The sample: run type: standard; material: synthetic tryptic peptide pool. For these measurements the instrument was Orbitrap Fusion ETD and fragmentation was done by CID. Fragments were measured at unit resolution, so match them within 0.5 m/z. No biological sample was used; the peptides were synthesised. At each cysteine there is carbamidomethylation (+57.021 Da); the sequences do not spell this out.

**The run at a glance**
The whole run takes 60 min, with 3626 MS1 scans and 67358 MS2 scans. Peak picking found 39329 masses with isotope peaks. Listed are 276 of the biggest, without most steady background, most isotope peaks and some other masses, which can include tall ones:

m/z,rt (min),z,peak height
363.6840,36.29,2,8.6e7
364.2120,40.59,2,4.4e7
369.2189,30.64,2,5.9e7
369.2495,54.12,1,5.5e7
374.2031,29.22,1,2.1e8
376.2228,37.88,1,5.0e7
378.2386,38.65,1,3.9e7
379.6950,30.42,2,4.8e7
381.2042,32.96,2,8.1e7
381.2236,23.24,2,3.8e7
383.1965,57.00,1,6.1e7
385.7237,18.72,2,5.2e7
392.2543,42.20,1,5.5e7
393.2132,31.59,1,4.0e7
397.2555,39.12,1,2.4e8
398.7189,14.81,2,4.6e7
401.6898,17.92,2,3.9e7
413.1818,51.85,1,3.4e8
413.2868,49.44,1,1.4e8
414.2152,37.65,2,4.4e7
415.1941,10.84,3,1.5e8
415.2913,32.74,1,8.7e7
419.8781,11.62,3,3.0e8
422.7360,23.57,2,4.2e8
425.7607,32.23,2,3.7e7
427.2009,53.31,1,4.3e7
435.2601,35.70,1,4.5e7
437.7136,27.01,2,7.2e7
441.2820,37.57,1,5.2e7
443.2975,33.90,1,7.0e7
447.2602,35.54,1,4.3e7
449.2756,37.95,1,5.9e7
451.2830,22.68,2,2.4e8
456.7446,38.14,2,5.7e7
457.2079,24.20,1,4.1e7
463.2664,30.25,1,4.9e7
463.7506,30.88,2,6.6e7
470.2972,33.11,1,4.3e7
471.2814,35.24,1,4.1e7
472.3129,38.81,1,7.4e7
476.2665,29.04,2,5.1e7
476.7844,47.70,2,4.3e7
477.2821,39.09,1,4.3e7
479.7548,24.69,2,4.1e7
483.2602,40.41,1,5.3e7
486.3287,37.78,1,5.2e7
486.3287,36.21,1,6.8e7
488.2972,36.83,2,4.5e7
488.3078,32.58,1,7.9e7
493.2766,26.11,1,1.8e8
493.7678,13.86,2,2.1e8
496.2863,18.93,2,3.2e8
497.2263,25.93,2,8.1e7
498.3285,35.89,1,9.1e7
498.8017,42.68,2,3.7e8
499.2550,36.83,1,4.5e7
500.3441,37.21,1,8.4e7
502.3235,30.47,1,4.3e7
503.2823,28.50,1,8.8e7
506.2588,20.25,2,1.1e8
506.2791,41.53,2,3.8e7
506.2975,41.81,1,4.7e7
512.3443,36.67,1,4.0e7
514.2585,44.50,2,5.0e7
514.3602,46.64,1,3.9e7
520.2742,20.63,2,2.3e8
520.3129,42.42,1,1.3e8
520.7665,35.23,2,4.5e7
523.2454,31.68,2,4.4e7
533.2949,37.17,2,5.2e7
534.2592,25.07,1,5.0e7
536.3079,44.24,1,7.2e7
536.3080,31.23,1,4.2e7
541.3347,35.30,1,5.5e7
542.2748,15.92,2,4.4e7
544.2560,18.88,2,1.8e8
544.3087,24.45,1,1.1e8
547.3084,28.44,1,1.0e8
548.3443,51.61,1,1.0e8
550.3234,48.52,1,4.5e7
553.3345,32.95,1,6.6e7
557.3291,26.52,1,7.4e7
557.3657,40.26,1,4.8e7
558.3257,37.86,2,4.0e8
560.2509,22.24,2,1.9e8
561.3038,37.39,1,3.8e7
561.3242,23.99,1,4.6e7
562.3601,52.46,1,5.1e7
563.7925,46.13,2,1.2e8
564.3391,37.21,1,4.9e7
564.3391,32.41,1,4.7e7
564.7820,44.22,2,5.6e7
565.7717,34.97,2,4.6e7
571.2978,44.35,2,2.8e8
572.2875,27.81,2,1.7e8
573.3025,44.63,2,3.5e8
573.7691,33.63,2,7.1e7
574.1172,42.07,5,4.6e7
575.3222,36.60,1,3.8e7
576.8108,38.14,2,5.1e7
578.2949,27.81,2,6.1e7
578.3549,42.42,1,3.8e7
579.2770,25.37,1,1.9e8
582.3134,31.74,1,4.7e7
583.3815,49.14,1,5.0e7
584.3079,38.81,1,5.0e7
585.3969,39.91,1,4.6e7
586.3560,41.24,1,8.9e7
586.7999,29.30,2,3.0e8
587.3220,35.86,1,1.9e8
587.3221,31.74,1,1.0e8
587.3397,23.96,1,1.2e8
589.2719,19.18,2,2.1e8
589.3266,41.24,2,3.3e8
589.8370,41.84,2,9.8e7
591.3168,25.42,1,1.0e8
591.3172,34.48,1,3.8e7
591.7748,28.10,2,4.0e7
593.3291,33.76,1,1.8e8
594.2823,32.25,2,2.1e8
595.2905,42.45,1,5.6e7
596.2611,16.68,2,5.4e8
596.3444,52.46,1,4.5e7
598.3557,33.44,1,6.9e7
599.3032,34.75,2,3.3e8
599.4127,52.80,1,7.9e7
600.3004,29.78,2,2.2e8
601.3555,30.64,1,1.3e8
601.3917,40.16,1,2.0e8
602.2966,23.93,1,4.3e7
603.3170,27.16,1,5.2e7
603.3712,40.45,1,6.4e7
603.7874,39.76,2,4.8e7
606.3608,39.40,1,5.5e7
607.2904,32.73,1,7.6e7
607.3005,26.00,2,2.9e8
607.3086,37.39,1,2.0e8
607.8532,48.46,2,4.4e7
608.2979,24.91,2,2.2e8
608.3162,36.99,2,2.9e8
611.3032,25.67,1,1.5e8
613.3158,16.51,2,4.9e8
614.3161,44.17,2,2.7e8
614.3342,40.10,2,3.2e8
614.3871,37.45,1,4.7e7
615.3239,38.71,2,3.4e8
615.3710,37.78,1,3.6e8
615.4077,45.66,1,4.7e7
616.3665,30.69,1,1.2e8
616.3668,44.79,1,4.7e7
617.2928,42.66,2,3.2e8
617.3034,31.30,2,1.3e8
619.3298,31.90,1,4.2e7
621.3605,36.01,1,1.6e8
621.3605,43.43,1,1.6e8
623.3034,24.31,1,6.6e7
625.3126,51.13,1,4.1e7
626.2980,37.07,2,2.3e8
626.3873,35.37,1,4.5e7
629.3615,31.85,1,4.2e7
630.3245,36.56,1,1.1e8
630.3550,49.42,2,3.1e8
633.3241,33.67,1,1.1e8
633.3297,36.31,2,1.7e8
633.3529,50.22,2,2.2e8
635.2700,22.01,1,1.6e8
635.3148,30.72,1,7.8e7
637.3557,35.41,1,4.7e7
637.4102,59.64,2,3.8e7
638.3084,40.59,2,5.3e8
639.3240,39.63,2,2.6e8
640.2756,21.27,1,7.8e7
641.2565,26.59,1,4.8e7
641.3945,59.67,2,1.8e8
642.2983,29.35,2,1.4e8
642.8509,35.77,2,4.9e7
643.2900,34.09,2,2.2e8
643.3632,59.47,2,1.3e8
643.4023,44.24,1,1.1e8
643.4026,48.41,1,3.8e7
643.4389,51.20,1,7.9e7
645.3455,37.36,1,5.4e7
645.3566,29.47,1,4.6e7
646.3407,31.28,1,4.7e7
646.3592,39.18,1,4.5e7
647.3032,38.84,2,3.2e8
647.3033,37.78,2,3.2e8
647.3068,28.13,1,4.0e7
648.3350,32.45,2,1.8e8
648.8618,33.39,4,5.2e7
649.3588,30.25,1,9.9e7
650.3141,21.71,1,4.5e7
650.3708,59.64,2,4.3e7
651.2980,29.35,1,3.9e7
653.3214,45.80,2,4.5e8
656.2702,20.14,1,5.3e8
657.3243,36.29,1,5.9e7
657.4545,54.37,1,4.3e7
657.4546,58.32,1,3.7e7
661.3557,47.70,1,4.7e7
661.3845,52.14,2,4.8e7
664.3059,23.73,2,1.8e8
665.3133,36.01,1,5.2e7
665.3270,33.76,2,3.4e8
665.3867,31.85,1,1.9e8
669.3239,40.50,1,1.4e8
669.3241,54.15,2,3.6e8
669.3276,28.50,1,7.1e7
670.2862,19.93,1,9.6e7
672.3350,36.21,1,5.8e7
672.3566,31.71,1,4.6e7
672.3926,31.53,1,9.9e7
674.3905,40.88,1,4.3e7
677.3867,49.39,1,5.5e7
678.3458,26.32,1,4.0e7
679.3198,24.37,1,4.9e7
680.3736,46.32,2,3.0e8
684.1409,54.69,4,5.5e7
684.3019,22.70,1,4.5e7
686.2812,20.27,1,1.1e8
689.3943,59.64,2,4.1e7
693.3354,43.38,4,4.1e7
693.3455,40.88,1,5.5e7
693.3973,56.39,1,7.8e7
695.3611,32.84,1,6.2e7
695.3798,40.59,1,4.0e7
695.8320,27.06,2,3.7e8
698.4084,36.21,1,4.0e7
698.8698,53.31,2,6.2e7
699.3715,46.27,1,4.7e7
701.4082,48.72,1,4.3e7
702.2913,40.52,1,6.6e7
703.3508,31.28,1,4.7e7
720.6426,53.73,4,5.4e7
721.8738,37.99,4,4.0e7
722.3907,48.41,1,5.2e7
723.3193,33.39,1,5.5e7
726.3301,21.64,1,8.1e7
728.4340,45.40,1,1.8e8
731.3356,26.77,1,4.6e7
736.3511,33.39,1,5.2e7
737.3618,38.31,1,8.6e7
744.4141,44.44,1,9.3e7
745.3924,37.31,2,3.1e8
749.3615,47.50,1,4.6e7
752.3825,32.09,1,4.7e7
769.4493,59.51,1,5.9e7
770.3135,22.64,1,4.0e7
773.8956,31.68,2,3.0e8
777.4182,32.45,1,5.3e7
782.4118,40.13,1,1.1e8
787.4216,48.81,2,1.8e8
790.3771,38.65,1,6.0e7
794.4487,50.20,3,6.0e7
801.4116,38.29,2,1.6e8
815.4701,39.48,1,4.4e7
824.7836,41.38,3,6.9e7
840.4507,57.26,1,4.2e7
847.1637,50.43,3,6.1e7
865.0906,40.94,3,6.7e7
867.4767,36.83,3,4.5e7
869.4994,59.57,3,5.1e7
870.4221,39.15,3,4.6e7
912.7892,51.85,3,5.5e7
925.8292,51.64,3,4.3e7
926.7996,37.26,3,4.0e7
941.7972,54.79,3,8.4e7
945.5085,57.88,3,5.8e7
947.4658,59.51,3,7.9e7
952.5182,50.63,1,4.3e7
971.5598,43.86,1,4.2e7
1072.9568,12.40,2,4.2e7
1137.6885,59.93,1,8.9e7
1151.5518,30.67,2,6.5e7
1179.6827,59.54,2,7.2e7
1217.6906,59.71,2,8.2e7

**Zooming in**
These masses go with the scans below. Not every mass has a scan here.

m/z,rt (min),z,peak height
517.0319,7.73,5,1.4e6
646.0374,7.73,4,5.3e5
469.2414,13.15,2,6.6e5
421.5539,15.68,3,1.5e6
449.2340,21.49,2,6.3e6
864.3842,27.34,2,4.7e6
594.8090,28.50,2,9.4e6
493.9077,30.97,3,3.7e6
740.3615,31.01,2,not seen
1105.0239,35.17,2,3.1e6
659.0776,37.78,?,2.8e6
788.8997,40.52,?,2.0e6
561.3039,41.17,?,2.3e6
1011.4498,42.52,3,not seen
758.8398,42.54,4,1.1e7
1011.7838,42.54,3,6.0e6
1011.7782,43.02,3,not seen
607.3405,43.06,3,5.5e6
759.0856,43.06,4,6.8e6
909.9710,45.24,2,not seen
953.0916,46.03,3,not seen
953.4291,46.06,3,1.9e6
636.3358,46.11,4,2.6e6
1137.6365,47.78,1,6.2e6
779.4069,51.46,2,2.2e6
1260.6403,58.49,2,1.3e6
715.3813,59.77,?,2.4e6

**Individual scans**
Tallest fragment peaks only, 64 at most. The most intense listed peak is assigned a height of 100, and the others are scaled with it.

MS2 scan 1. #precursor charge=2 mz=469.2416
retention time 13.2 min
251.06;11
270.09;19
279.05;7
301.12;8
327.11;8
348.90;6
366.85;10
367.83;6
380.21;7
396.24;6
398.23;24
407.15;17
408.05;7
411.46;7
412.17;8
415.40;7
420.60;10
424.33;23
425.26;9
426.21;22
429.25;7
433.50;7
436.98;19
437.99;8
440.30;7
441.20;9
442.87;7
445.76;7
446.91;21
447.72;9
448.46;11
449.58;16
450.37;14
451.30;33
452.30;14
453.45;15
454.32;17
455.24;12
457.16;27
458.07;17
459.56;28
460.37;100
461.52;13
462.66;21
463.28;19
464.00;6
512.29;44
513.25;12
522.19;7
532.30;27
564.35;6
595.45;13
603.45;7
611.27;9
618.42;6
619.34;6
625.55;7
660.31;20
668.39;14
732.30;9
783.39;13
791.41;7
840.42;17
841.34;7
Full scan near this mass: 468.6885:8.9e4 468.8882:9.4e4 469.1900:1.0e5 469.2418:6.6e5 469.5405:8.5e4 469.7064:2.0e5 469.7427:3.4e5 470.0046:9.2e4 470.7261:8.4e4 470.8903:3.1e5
Candidate sequences:
#1 PGDGVGGPPGK 0.99
Marked peaks:
  270.09 b3
  301.12 y3
  327.11 b4
  380.21 y4-H2O
  398.23 y4
  426.21 b5
  460.37 prec-H2O++
  512.29 y6
  513.25 y6 iso1
  522.19 b7-H2O
  611.27 y7
  668.39 y8
  783.39 y9
  791.41 b10
  840.42 y10
  841.34 y10 iso1

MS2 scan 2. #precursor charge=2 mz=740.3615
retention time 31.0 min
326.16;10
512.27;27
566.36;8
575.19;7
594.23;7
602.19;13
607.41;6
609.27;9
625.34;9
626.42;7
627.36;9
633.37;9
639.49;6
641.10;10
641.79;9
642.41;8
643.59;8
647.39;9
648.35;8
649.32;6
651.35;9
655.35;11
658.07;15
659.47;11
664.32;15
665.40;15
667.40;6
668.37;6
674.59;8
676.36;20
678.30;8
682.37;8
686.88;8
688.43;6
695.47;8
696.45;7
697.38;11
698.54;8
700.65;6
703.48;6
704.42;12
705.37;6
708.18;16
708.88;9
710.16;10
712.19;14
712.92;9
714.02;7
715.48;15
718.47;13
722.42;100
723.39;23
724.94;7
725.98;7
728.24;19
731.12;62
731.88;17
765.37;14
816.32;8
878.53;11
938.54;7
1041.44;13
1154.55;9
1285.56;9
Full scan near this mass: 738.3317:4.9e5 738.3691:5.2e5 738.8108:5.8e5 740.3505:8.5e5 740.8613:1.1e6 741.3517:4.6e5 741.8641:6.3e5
Candidate sequences:
#1 GHMLYLTGDRGIM[+15.9949] 0.99
Marked peaks:
  326.16 b3
  602.19 b5
  607.41 y5
  643.59 y11++
  647.39 y6-NH3
  658.07 b12++
  664.32 y6
  697.38 b6-H2O
  712.19 y12++
  715.48 b6
  731.12 prec-H2O++
  765.37 y7
  816.32 b7
  878.53 y8
  1041.44 y9
  1154.55 y10
  1285.56 y11

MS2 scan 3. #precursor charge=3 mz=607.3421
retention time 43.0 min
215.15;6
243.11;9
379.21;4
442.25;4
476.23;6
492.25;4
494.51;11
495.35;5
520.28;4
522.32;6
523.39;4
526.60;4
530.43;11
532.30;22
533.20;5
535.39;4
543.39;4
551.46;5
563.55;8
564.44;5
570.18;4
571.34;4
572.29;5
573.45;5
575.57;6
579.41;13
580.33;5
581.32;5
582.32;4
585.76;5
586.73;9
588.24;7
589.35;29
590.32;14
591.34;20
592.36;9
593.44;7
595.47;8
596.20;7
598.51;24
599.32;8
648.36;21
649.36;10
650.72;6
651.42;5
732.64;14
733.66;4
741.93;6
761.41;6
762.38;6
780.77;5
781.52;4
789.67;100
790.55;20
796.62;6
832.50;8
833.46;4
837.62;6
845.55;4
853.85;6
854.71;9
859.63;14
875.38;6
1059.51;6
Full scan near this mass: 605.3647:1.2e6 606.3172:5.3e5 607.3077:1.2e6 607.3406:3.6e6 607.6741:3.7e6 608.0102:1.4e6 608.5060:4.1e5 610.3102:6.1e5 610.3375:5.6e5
Candidate sequences:
#1 LENYQNLLALGPPLHK 0.99
Marked peaks:
  215.15 a2
  243.11 b2
  379.21 y3-H2O
  492.25 a4
  520.28 b4
  530.43 b9++
  586.73 b10++ or y11++
  591.34 y5
  592.36 y5 iso1
  648.36 y6
  649.36 y6 iso1
  732.64 y13++
  761.41 y7
  762.38 b6
  789.67 y14++
  832.50 y8
  833.46 y8 iso1
  837.62 b15++
  875.38 b7
  1059.51 b9

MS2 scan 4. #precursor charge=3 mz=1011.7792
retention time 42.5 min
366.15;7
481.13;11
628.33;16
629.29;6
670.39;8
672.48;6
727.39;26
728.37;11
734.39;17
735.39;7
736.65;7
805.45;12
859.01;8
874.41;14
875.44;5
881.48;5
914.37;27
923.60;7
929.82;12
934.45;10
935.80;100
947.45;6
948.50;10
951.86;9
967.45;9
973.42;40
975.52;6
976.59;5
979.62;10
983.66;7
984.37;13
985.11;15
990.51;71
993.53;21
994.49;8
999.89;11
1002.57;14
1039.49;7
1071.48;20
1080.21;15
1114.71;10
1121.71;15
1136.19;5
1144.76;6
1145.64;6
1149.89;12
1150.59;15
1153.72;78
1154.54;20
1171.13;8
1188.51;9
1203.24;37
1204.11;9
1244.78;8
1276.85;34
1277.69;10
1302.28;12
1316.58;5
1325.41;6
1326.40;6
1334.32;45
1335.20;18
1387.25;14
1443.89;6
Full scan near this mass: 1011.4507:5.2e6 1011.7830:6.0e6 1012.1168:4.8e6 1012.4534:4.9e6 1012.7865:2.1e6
Candidate sequences:
#1 DIHDFVFQWQEDETN[+0.9840]GHEAPM[+15.9949]TEIK 0.60
#2 DIHDFVFQWQ[+0.9840]EDETNGHEAPM[+15.9949]TEIK 0.25
#3 DIHDFVFQWQEDETNGHEAPM[+15.9949]TEIK isolated at M+1 0.15
Marked peaks (first sequence):
  366.15 b3
  481.13 b4
  628.33 b5
  629.29 b5 iso1
  727.39 b6
  728.37 b6 iso1
  734.39 y6
  735.39 y6 iso1
  805.45 y7
  874.41 b7
  875.44 b7 iso1
  914.37 y16-H2O++
  923.60 y16++
  934.45 y8
  935.80 y23+++
  1002.57 b8
  1071.48 y9
  1150.59 b19++
  1153.72 y19++
  1188.51 b9
  1203.24 y20++
  1276.85 y21++
  1316.58 b10
  1334.32 y22++

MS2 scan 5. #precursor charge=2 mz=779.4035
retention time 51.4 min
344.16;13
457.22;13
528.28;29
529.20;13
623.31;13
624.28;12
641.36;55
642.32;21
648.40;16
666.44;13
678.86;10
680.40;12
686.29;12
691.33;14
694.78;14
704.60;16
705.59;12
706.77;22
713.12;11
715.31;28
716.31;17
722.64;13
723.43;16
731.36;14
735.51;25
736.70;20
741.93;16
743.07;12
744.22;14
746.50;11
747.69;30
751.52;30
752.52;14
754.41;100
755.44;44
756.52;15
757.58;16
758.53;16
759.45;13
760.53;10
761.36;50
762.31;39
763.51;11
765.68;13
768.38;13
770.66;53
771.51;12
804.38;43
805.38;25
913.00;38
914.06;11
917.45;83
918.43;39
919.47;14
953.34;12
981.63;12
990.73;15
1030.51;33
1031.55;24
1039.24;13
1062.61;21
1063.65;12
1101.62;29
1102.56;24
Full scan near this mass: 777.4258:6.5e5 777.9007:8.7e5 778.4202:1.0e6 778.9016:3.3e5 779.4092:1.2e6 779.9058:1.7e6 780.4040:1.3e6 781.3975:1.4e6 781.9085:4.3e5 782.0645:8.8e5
Candidate sequences:
#1 DDIIALYPQLM[+15.9949]HL 0.99
Marked peaks:
  344.16 b3
  457.22 b4
  528.28 b5
  623.31 b6-H2O
  641.36 b6
  642.32 b6 iso1
  754.41 y6
  755.44 y6 iso1
  770.66 prec-H2O++
  804.38 b7
  805.38 b7 iso1
  917.45 y7
  918.43 y7 iso1
  1030.51 y8
  1031.55 y8 iso1
  1101.62 y9
  1102.56 y9 iso1

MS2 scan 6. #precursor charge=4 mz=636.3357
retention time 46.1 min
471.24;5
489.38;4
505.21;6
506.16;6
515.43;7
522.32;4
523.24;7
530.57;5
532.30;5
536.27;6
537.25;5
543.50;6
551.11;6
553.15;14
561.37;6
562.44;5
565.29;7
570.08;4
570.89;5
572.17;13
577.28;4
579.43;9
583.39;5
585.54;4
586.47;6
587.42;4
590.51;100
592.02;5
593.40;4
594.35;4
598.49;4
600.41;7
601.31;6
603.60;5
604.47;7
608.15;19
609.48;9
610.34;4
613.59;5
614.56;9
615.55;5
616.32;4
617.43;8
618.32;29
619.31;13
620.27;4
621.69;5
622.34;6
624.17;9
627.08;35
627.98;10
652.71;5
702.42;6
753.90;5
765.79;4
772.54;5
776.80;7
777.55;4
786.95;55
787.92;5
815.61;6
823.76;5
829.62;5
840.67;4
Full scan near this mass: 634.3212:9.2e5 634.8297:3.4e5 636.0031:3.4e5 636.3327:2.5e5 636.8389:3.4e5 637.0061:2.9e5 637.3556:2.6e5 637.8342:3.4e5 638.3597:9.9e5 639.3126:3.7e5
Candidate sequences: no peptide assigned

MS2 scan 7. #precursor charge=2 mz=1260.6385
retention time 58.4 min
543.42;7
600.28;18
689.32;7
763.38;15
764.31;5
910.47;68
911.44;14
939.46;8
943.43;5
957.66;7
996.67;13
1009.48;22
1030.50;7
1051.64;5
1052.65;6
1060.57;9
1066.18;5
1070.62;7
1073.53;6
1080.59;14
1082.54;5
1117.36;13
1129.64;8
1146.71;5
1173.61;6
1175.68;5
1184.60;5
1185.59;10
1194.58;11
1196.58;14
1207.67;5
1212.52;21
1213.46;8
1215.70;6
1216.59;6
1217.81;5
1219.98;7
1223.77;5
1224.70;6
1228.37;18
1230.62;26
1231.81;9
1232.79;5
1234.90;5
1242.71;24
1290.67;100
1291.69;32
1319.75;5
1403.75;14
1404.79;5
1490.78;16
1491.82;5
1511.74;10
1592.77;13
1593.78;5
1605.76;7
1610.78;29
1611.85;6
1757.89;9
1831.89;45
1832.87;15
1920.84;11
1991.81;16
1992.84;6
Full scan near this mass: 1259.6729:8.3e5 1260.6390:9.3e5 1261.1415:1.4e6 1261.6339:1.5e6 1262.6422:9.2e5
Candidate sequences:
#1 LQWTCPEDSLPLAVFYGPLDAK 0.90
Marked peaks:
  543.42 y5
  600.28 y6
  689.32 b5
  763.38 y7
  764.31 y7 iso1
  910.47 y8
  911.44 y8 iso1
  996.67 y18++
  1009.48 y9
  1030.50 b8
  1080.59 y10
  1117.36 b9
  1175.68 y11-H2O
  1212.52 b10-H2O
  1230.62 b10
  1231.81 b10 iso1
  1290.67 y12
  1291.69 y12 iso1
  1403.75 y13
  1404.79 y13 iso1
  1490.78 y14
  1491.82 y14 iso1
  1511.74 b13
  1592.77 b14-H2O
  1605.76 y15
  1610.78 b14
  1611.85 b14 iso1
  1757.89 b15
  1831.89 y17
  1832.87 y17 iso1
  1920.84 b16
  1991.81 y18
  1992.84 y18 iso1

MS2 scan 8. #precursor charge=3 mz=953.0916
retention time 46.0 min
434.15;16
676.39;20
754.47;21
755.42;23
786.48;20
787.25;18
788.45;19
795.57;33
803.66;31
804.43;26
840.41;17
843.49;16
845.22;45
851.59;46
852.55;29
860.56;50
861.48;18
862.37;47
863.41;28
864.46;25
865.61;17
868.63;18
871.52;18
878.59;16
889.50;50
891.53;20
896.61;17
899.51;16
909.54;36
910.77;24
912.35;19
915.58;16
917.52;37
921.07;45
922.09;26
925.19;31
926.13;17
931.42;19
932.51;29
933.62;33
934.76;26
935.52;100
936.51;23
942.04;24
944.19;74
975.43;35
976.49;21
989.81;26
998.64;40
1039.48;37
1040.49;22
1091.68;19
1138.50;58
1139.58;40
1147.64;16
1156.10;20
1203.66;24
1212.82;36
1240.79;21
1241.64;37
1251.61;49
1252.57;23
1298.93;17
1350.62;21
Candidate sequences:
#1 DNSSNGRM[+15.9949]DNNSQAVLYIWELGDDK 0.99
Marked peaks:
  434.15 y4
  676.39 y6
  754.47 b14++
  803.66 b15++
  860.56 b16++
  862.37 y7
  863.41 y7 iso1
  942.04 b17++
  975.43 y8
  976.49 y8 iso1
  998.64 b18++
  1091.68 b19++
  1138.50 y9
  1139.58 y9 iso1
  1156.10 b20++
  1212.82 b21++
  1251.61 y10
  1252.57 y10 iso1
  1298.93 b23++
  1350.62 y11

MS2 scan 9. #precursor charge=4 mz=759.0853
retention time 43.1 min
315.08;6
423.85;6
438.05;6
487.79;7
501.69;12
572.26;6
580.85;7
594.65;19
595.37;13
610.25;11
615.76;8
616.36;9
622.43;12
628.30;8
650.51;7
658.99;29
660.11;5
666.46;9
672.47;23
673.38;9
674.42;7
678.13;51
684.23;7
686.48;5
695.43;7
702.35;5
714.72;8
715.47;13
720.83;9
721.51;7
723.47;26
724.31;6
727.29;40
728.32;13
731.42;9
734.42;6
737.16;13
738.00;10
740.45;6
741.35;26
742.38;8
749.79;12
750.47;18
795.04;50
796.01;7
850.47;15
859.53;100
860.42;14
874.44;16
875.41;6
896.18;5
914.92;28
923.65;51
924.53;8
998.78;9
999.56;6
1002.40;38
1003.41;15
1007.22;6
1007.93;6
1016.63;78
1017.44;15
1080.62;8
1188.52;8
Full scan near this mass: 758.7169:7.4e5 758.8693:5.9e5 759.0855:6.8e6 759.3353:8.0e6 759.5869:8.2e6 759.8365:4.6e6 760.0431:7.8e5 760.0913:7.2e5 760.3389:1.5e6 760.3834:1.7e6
Candidate sequences:
#1 DIHDFVFQWQEDETN[+0.9840]GHEAPM[+15.9949]TEIK 0.80
Marked peaks:
  501.69 b8++
  594.65 b9++
  622.43 y11++
  628.30 b5
  658.99 b10++
  678.13 y17+++
  720.83 y18+++
  723.47 b11++
  727.29 b6
  728.32 b6 iso1
  734.42 y6
  737.16 y13++
  795.04 y14++
  850.47 y15-H2O++
  859.53 y15++
  874.44 b7
  875.41 b7 iso1
  923.65 y16++
  1002.40 b8
  1003.41 b8 iso1
  1016.63 y17++
  1080.62 y18++
  1188.52 b9

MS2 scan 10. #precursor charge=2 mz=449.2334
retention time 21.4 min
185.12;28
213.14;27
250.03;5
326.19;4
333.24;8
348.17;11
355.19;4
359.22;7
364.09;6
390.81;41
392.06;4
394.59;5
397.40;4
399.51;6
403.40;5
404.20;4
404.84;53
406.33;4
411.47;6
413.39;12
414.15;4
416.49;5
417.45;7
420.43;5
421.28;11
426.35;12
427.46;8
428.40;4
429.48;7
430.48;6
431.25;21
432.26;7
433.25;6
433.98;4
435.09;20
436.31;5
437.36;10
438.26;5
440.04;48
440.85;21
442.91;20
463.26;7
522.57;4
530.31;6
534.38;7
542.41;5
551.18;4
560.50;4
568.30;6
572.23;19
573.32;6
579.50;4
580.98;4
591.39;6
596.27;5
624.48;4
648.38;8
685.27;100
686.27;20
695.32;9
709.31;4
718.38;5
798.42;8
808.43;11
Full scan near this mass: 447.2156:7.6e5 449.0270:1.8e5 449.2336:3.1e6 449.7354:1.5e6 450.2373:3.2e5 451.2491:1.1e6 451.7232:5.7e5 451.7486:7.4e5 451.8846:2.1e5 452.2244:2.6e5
Candidate sequences:
#1 VLIHAGGCA 0.99
Marked peaks:
  185.12 a2
  213.14 b2
  250.03 y2
  326.19 b3
  364.09 y4
  404.84 b8++
  435.09 y5
  440.04 prec-H2O++
  463.26 b4
  534.38 b5
  572.23 y6
  591.39 b6
  648.38 b7
  685.27 y7
  686.27 y7 iso1
  798.42 y8
  808.43 b8

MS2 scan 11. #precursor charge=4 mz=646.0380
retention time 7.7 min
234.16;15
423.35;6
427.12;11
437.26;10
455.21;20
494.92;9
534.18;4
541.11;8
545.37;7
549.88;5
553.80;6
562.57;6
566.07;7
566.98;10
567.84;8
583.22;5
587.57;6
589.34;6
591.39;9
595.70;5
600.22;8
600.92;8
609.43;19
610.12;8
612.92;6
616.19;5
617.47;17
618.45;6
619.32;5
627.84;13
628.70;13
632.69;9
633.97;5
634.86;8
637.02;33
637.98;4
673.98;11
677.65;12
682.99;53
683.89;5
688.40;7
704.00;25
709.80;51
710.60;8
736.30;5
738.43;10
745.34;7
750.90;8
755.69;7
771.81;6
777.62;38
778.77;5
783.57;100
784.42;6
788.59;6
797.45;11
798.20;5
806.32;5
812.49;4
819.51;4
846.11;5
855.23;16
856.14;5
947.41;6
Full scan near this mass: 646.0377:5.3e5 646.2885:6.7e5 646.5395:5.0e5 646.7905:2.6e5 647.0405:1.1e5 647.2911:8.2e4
Candidate sequences:
#1 DSDHPPSHDTQPGEHQKTHTDSK 0.99
Marked peaks:
  234.16 y2
  427.12 a4
  437.26 b8++ or b4-H2O
  455.21 b4
  494.92 b9++
  534.18 b5-H2O
  600.22 b11-H2O++
  609.43 b11++
  673.98 y12-H2O++
  682.99 y12++
  688.40 y6
  709.80 y19+++
  736.30 b7
  750.90 b14++
  783.57 b21+++
  797.45 y14++
  819.51 b15++
  855.23 y15++ or b8-H2O
  947.41 b17++

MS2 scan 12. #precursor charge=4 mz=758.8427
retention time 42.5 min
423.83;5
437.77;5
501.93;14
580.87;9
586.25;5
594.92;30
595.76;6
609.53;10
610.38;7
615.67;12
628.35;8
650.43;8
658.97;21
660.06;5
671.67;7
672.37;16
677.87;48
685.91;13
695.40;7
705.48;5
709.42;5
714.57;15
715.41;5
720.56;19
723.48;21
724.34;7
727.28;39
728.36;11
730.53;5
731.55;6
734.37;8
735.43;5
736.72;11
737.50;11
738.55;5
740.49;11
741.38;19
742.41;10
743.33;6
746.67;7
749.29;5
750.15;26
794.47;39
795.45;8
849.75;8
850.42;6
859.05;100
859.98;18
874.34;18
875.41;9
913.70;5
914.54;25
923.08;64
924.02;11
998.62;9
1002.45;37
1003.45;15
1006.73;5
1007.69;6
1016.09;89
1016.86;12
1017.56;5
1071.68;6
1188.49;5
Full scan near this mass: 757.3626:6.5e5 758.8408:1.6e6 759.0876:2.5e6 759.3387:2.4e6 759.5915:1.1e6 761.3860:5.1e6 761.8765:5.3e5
Candidate sequences:
#1 DIHDFVFQWQEDETNGHEAPM[+15.9949]TEIK 0.99
Marked peaks:
  437.77 b7++
  501.93 b8++
  594.92 b9++
  615.67 y16+++
  628.35 b5
  658.97 b10++
  672.37 y12++
  677.87 y17+++
  720.56 y18+++
  723.48 b11++
  727.28 b6
  728.36 b6 iso1
  734.37 y6
  736.72 y13++
  794.47 y14++
  859.05 y15++
  874.34 b7
  875.41 b7 iso1
  923.08 y16++
  1002.45 b8
  1003.45 b8 iso1
  1016.09 y17++
  1188.49 b9

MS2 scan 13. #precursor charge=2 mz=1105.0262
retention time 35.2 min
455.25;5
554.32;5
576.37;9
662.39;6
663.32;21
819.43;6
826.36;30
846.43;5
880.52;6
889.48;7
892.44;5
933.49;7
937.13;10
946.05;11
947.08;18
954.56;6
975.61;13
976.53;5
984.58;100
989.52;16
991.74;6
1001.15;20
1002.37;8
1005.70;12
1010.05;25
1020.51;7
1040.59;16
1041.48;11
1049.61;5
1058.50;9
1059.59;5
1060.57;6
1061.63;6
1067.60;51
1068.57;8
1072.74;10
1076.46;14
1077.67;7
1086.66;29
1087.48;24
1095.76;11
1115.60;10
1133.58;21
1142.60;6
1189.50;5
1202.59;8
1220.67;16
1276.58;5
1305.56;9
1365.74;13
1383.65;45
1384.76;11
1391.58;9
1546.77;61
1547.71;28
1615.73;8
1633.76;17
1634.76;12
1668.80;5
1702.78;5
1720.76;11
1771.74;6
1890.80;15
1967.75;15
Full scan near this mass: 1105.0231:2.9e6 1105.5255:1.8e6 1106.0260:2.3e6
Candidate sequences:
#1 LQPVHSPSSSLSYYSSGLQDG 0.99
Marked peaks:
  576.37 y6
  662.39 b6
  663.32 y7
  826.36 y8
  846.43 b8
  889.48 b17++
  933.49 b9
  946.05 b18++
  975.61 y19-H2O++
  984.58 y19++
  989.52 y9
  1010.05 b19++
  1020.51 b10
  1058.50 y10-H2O or b20-H2O++
  1067.60 b20++
  1076.46 y10
  1115.60 b11-H2O
  1133.58 b11
  1189.50 y11
  1202.59 b12-H2O
  1220.67 b12
  1276.58 y12
  1365.74 b13-H2O
  1383.65 b13
  1384.76 b13 iso1
  1546.77 b14
  1547.71 y15
  1615.73 b15-H2O
  1633.76 b15
  1634.76 y16
  1702.78 b16-H2O
  1720.76 b16
  1771.74 y17
  1890.80 b18

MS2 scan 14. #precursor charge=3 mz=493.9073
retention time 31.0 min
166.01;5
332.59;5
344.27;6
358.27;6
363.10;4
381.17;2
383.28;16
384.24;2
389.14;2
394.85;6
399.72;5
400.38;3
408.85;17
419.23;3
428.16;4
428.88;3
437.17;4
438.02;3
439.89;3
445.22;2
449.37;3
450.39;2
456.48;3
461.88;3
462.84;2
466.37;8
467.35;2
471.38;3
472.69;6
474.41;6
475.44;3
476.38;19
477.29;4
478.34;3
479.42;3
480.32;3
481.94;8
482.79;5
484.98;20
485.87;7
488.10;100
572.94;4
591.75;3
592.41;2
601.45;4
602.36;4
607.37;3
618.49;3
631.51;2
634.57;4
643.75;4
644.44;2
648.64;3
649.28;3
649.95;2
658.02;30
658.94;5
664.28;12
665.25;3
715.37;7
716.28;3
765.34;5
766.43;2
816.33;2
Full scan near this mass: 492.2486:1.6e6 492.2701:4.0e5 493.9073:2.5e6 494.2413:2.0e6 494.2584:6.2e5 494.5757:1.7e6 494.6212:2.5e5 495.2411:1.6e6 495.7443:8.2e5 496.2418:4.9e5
Same neutral mass as scan 2, at another charge and at about the same time. Shared peaks include scan 2's b6, b7, b12++, y5, y6 and y7.
Candidate sequences:
#1 GHMLYLTGDRGIM[+15.9949] 0.99
Marked peaks:
  166.01 y1
  383.28 y7++
  408.85 b7++
  488.10 prec-H2O+++
  607.37 y5
  658.02 b12++
  664.28 y6
  665.25 y6 iso1
  715.37 b6
  716.28 b6 iso1
  765.34 y7
  766.43 y7 iso1
  816.33 b7

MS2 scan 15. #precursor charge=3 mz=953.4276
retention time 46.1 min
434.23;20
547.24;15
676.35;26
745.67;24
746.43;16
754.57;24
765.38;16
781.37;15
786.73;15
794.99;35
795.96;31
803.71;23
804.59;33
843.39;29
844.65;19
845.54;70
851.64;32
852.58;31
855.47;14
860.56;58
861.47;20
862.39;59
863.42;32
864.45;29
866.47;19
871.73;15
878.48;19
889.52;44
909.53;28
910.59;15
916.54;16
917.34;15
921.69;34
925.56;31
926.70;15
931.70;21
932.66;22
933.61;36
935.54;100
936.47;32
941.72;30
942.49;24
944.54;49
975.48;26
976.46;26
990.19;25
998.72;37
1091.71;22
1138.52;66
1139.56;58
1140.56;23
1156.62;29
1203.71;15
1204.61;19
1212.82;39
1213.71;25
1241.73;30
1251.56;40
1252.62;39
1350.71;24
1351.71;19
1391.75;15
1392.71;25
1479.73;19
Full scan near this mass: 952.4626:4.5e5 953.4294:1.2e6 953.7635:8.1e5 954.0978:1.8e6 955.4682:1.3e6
Candidate sequences:
#1 DNSSNGRM[+15.9949]DNNSQAVLYIWELGDDK isolated at M+1 0.45
#2 DNSSN[+0.9840]GRM[+15.9949]DNNSQAVLYIWELGDDK 0.20
#3 DNSSNGRM[+15.9949]DNN[+0.9840]SQAVLYIWELGDDK 0.10
#4 DNSSNGRM[+15.9949]DN[+0.9840]NSQAVLYIWELGDDK 0.05
Marked peaks (first sequence):
  434.23 y4
  547.24 y5
  676.35 y6
  754.57 b14++
  794.99 b15-H2O++
  803.71 b15++
  860.56 b16++
  862.39 y7
  863.42 y7 iso1
  878.48 b8
  941.72 b17++
  975.48 y8
  998.72 b18++
  1091.71 b19++
  1138.52 y9
  1139.56 y9 iso1
  1203.71 b21-H2O++
  1212.82 b21++
  1251.56 y10
  1252.62 y10 iso1
  1350.71 y11
  1351.71 y11 iso1

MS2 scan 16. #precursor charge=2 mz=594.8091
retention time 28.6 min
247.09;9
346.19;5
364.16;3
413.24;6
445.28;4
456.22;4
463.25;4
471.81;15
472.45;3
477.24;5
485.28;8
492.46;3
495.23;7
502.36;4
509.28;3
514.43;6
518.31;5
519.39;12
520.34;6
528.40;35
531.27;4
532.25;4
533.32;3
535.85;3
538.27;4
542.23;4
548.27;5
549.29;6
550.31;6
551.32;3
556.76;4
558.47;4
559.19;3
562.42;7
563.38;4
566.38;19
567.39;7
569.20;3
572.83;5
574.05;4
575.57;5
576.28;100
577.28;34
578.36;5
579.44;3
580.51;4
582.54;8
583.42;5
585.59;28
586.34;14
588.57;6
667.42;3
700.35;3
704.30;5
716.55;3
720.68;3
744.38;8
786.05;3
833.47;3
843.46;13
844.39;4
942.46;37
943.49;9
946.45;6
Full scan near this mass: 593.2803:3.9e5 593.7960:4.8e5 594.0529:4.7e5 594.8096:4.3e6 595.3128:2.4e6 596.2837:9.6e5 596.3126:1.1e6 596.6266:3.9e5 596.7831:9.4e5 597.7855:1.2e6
Candidate sequences:
#1 NKIEDGSVVLD 0.99
Marked peaks:
  247.09 y2
  346.19 y3
  445.28 y4
  471.81 b9++
  485.28 b4
  519.39 b10-H2O++
  528.40 b10++
  532.25 y5
  585.59 prec-H2O++
  704.30 y7
  744.38 b7
  833.47 y8
  843.46 b8
  844.39 b8 iso1
  942.46 b9
  943.49 b9 iso1
  946.45 y9

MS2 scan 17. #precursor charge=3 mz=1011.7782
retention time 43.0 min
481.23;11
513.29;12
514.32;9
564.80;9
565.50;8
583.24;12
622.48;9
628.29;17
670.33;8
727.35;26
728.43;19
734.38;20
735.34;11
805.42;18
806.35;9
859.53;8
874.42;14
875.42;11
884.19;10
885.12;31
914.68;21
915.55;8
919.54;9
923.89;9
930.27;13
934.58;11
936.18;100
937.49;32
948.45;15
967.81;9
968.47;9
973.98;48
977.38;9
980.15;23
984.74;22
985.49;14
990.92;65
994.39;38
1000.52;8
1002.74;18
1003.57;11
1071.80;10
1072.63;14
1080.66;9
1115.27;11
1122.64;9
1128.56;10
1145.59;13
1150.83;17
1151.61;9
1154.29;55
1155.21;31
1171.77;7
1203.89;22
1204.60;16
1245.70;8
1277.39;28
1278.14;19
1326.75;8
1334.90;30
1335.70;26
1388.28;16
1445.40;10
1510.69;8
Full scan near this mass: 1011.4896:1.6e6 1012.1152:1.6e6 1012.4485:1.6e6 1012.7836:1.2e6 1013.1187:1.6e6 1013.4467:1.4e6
Compared with scan 12, this peptide measures about 0.97 Da heavier. The peaks in common include scan 12's b5, b6, b7, y6 and y15++.
Candidate sequences:
#1 DIHDFVFQWQEDETN[+0.9840]GHEAPM[+15.9949]TEIK 0.95
Marked peaks:
  481.23 b4
  564.80 y10++
  622.48 y11++
  628.29 b5
  727.35 b6
  734.38 y6
  735.34 y6 iso1
  805.42 y7
  806.35 y7 iso1
  859.53 y15++
  874.42 b7
  923.89 y16++
  934.58 y8
  936.18 y23+++
  985.49 b8-NH3
  1080.66 y18++
  1115.27 b18++
  1128.56 y10
  1150.83 b19++
  1154.29 y19++
  1203.89 y20++
  1277.39 y21++
  1334.90 y22++

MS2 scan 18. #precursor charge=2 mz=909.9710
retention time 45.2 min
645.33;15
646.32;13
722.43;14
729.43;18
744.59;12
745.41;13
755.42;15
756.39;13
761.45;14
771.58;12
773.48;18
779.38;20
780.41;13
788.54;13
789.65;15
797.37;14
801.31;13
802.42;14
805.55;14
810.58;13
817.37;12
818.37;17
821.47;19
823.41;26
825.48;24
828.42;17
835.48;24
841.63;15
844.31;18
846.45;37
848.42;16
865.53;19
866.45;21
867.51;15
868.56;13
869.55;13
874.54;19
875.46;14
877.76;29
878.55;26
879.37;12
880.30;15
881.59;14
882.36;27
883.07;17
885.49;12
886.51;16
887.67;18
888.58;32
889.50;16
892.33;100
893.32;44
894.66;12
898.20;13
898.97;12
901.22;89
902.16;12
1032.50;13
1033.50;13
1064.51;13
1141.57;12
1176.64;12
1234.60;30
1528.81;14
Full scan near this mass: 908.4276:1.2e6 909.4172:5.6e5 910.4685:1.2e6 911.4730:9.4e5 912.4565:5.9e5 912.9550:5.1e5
Candidate sequences:
#1 GGTLEDSCLLQGLAISGK 0.50
Marked peaks:
  645.33 y7
  755.42 y8-H2O
  773.48 y8
  802.42 b8-H2O or y15++
  869.55 y9-NH3
  881.59 y17++
  886.51 y9
  901.22 prec-H2O++
  1528.81 b15

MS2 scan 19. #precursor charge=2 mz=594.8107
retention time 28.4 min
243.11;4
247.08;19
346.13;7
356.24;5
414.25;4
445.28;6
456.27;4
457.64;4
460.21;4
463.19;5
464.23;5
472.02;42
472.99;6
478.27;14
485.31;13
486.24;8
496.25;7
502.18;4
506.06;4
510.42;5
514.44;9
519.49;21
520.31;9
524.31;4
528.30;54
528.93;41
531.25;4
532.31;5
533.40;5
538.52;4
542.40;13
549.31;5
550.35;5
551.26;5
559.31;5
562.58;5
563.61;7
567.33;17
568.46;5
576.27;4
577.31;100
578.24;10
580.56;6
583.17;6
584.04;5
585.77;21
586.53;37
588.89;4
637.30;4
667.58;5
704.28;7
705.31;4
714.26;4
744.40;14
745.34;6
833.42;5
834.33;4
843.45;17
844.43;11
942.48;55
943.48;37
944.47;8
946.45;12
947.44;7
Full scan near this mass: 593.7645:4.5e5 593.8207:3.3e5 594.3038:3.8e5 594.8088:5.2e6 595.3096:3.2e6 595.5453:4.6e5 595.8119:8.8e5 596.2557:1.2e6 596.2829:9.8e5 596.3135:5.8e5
Same precursor as scan 16 and at about the same time. Shared peaks include that scan's b10++, y2, y3, y4, y5, y7, y8 and y9.
Candidate sequences:
#1 NKIEDGSVVLD 0.99
Marked peaks:
  243.11 b2
  247.08 y2
  346.13 y3
  356.24 b3
  445.28 y4
  472.02 b9++
  485.31 b4
  528.30 b10++
  532.31 y5
  583.17 b5-NH3
  585.77 prec-H2O++
  704.28 y7
  705.31 y7 iso1
  744.40 b7
  745.34 b7 iso1
  833.42 y8
  843.45 b8
  844.43 b8 iso1
  942.48 b9
  943.48 b9 iso1
  946.45 y9
  947.44 y9 iso1

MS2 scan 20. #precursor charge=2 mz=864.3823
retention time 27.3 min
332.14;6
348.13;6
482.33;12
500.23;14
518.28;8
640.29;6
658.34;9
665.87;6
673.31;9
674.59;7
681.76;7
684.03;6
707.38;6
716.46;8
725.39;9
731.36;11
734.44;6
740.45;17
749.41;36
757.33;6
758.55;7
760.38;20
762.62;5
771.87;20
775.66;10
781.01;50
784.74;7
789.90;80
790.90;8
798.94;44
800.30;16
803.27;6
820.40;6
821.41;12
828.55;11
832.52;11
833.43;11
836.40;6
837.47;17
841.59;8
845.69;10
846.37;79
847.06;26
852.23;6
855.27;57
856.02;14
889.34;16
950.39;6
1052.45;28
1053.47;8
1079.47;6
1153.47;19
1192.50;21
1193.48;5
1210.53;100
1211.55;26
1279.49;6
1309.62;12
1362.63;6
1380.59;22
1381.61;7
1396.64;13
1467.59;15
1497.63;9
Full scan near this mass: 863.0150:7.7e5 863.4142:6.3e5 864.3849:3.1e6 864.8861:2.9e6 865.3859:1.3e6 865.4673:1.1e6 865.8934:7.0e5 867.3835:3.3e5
Candidate sequences:
#1 TETSVGTYESHSTSEL 0.99
Marked peaks:
  332.14 b3
  348.13 y3
  500.23 b5-H2O
  640.29 b12++
  658.34 b7-H2O
  673.31 y6
  734.44 b14++
  740.45 y14-H2O++
  749.41 y14++
  760.38 y7
  789.90 b15-H2O++
  798.94 b15++
  821.41 b8-H2O
  855.27 prec-H2O++
  889.34 y8
  950.39 b9-H2O
  1052.45 y9
  1053.47 y9 iso1
  1153.47 y10
  1192.50 b11
  1193.48 b11 iso1
  1210.53 y11
  1211.55 y11 iso1
  1279.49 b12
  1309.62 y12
  1362.63 b13-H2O
  1380.59 b13
  1381.61 b13 iso1
  1396.64 y13
  1467.59 b14
  1497.63 y14

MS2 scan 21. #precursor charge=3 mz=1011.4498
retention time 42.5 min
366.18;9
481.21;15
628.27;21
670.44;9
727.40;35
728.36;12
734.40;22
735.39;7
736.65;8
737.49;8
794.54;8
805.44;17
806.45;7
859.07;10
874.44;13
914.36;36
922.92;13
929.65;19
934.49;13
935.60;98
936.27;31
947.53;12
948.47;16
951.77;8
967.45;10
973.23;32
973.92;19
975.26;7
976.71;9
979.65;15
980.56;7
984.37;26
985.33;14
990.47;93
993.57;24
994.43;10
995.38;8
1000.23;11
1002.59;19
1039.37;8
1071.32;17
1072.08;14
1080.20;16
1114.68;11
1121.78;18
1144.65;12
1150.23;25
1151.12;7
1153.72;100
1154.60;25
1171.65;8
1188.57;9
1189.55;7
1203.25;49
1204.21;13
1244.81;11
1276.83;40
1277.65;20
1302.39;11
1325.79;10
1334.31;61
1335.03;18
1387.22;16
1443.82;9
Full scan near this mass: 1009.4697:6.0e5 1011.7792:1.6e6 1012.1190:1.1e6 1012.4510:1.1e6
Same neutral mass as scan 12, at another charge and at about the same time. Shared peaks include that scan's b6, b7, b8, b9, y6, y14++, y15++ and y16++.
Candidate sequences:
#1 DIHDFVFQWQEDETNGHEAPM[+15.9949]TEIK 0.99
Marked peaks:
  366.18 b3
  481.21 b4
  628.27 b5
  727.40 b6
  728.36 b6 iso1
  734.40 y6
  735.39 y6 iso1
  794.54 y14++
  805.44 y7
  806.45 y7 iso1
  859.07 y15++
  874.44 b7
  922.92 y16++
  934.49 y8
  935.60 y23+++
  973.23 y24+++
  1002.59 b8
  1080.20 y18++
  1114.68 b18++
  1144.65 y19-H2O++
  1150.23 b19++
  1153.72 y19++
  1171.65 b9-NH3
  1188.57 b9
  1203.25 y20++
  1276.83 y21++
  1334.31 y22++
  1387.22 b23++
  1443.82 b24++

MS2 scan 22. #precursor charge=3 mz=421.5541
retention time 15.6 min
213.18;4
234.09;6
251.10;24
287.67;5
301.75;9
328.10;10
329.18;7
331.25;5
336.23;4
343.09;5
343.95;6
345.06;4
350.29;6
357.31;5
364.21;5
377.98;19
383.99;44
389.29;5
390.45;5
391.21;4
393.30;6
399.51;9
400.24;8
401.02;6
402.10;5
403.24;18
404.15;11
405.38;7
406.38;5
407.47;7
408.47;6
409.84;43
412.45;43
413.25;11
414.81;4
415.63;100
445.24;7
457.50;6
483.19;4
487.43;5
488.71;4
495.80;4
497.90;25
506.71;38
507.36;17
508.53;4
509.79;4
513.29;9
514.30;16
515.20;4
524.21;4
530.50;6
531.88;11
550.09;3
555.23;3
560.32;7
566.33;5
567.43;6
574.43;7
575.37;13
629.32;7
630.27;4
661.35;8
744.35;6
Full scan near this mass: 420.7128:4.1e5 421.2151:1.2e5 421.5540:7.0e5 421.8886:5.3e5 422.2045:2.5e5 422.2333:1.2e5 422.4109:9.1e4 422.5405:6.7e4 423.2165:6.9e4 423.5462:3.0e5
Candidate sequences:
#1 LHVDHSELQGK 0.99
Marked peaks:
  251.10 b2
  301.75 b5++
  350.29 b3
  383.99 y10+++
  399.51 y7++
  409.84 b7++
  415.63 prec-H2O+++
  445.24 y4
  497.90 y9-H2O++
  506.71 y9++
  574.43 y5
  575.37 y10++
  661.35 y6

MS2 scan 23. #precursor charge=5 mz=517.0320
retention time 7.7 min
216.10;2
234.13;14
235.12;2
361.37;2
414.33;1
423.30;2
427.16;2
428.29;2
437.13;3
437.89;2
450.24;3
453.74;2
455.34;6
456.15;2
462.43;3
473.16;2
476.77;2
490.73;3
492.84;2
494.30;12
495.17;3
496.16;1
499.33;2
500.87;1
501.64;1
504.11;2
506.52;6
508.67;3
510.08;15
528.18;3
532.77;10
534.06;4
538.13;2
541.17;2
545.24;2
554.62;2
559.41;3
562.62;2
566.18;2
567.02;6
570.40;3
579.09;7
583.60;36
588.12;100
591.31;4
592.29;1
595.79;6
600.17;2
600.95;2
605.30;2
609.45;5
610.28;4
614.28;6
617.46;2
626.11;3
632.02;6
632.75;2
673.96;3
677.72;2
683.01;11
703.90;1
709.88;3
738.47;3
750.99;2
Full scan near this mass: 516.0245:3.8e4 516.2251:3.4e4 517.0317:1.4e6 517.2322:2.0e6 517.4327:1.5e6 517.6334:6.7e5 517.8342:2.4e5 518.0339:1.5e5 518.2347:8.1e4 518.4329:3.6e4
The same neutral mass as scan 11, in a different charge state and at about the same time. Recurring here: that scan's b11++, y2 and y12++.
Candidate sequences:
#1 DSDHPPSHDTQPGEHQKTHTDSK 0.99
Marked peaks:
  234.13 y2
  450.24 y4
  609.45 b11++
  683.01 y12++

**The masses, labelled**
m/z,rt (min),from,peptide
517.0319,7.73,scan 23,DSDHPPSHDTQPGEHQKTHTDSK
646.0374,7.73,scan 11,DSDHPPSHDTQPGEHQKTHTDSK
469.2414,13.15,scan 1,PGDGVGGPPGK
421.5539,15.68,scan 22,LHVDHSELQGK
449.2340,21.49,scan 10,VLIHAGGCA
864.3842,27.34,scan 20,TETSVGTYESHSTSEL
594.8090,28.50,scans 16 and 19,NKIEDGSVVLD
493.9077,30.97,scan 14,GHMLYLTGDRGIM[+15.9949]
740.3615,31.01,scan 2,GHMLYLTGDRGIM[+15.9949]
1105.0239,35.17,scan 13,LQPVHSPSSSLSYYSSGLQDG
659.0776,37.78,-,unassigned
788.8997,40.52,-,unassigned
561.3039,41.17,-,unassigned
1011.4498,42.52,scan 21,DIHDFVFQWQEDETNGHEAPM[+15.9949]TEIK
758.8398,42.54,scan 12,DIHDFVFQWQEDETNGHEAPM[+15.9949]TEIK
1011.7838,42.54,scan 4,DIHDFVFQWQEDETN[+0.9840]GHEAPM[+15.9949]TEIK (modification uncertain)
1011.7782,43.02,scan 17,DIHDFVFQWQEDETN[+0.9840]GHEAPM[+15.9949]TEIK
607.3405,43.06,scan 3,LENYQNLLALGPPLHK
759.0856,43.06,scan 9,DIHDFVFQWQEDETN[+0.9840]GHEAPM[+15.9949]TEIK (uncertain)
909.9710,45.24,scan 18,GGTLEDSCLLQGLAISGK (uncertain)
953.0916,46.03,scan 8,DNSSNGRM[+15.9949]DNNSQAVLYIWELGDDK
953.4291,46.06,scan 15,DNSSNGRM[+15.9949]DNNSQAVLYIWELGDDK isolated at M+1 (only a guess)
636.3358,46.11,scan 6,unassigned
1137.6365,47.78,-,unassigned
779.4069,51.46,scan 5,DDIIALYPQLM[+15.9949]HL
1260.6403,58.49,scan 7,LQWTCPEDSLPLAVFYGPLDAK
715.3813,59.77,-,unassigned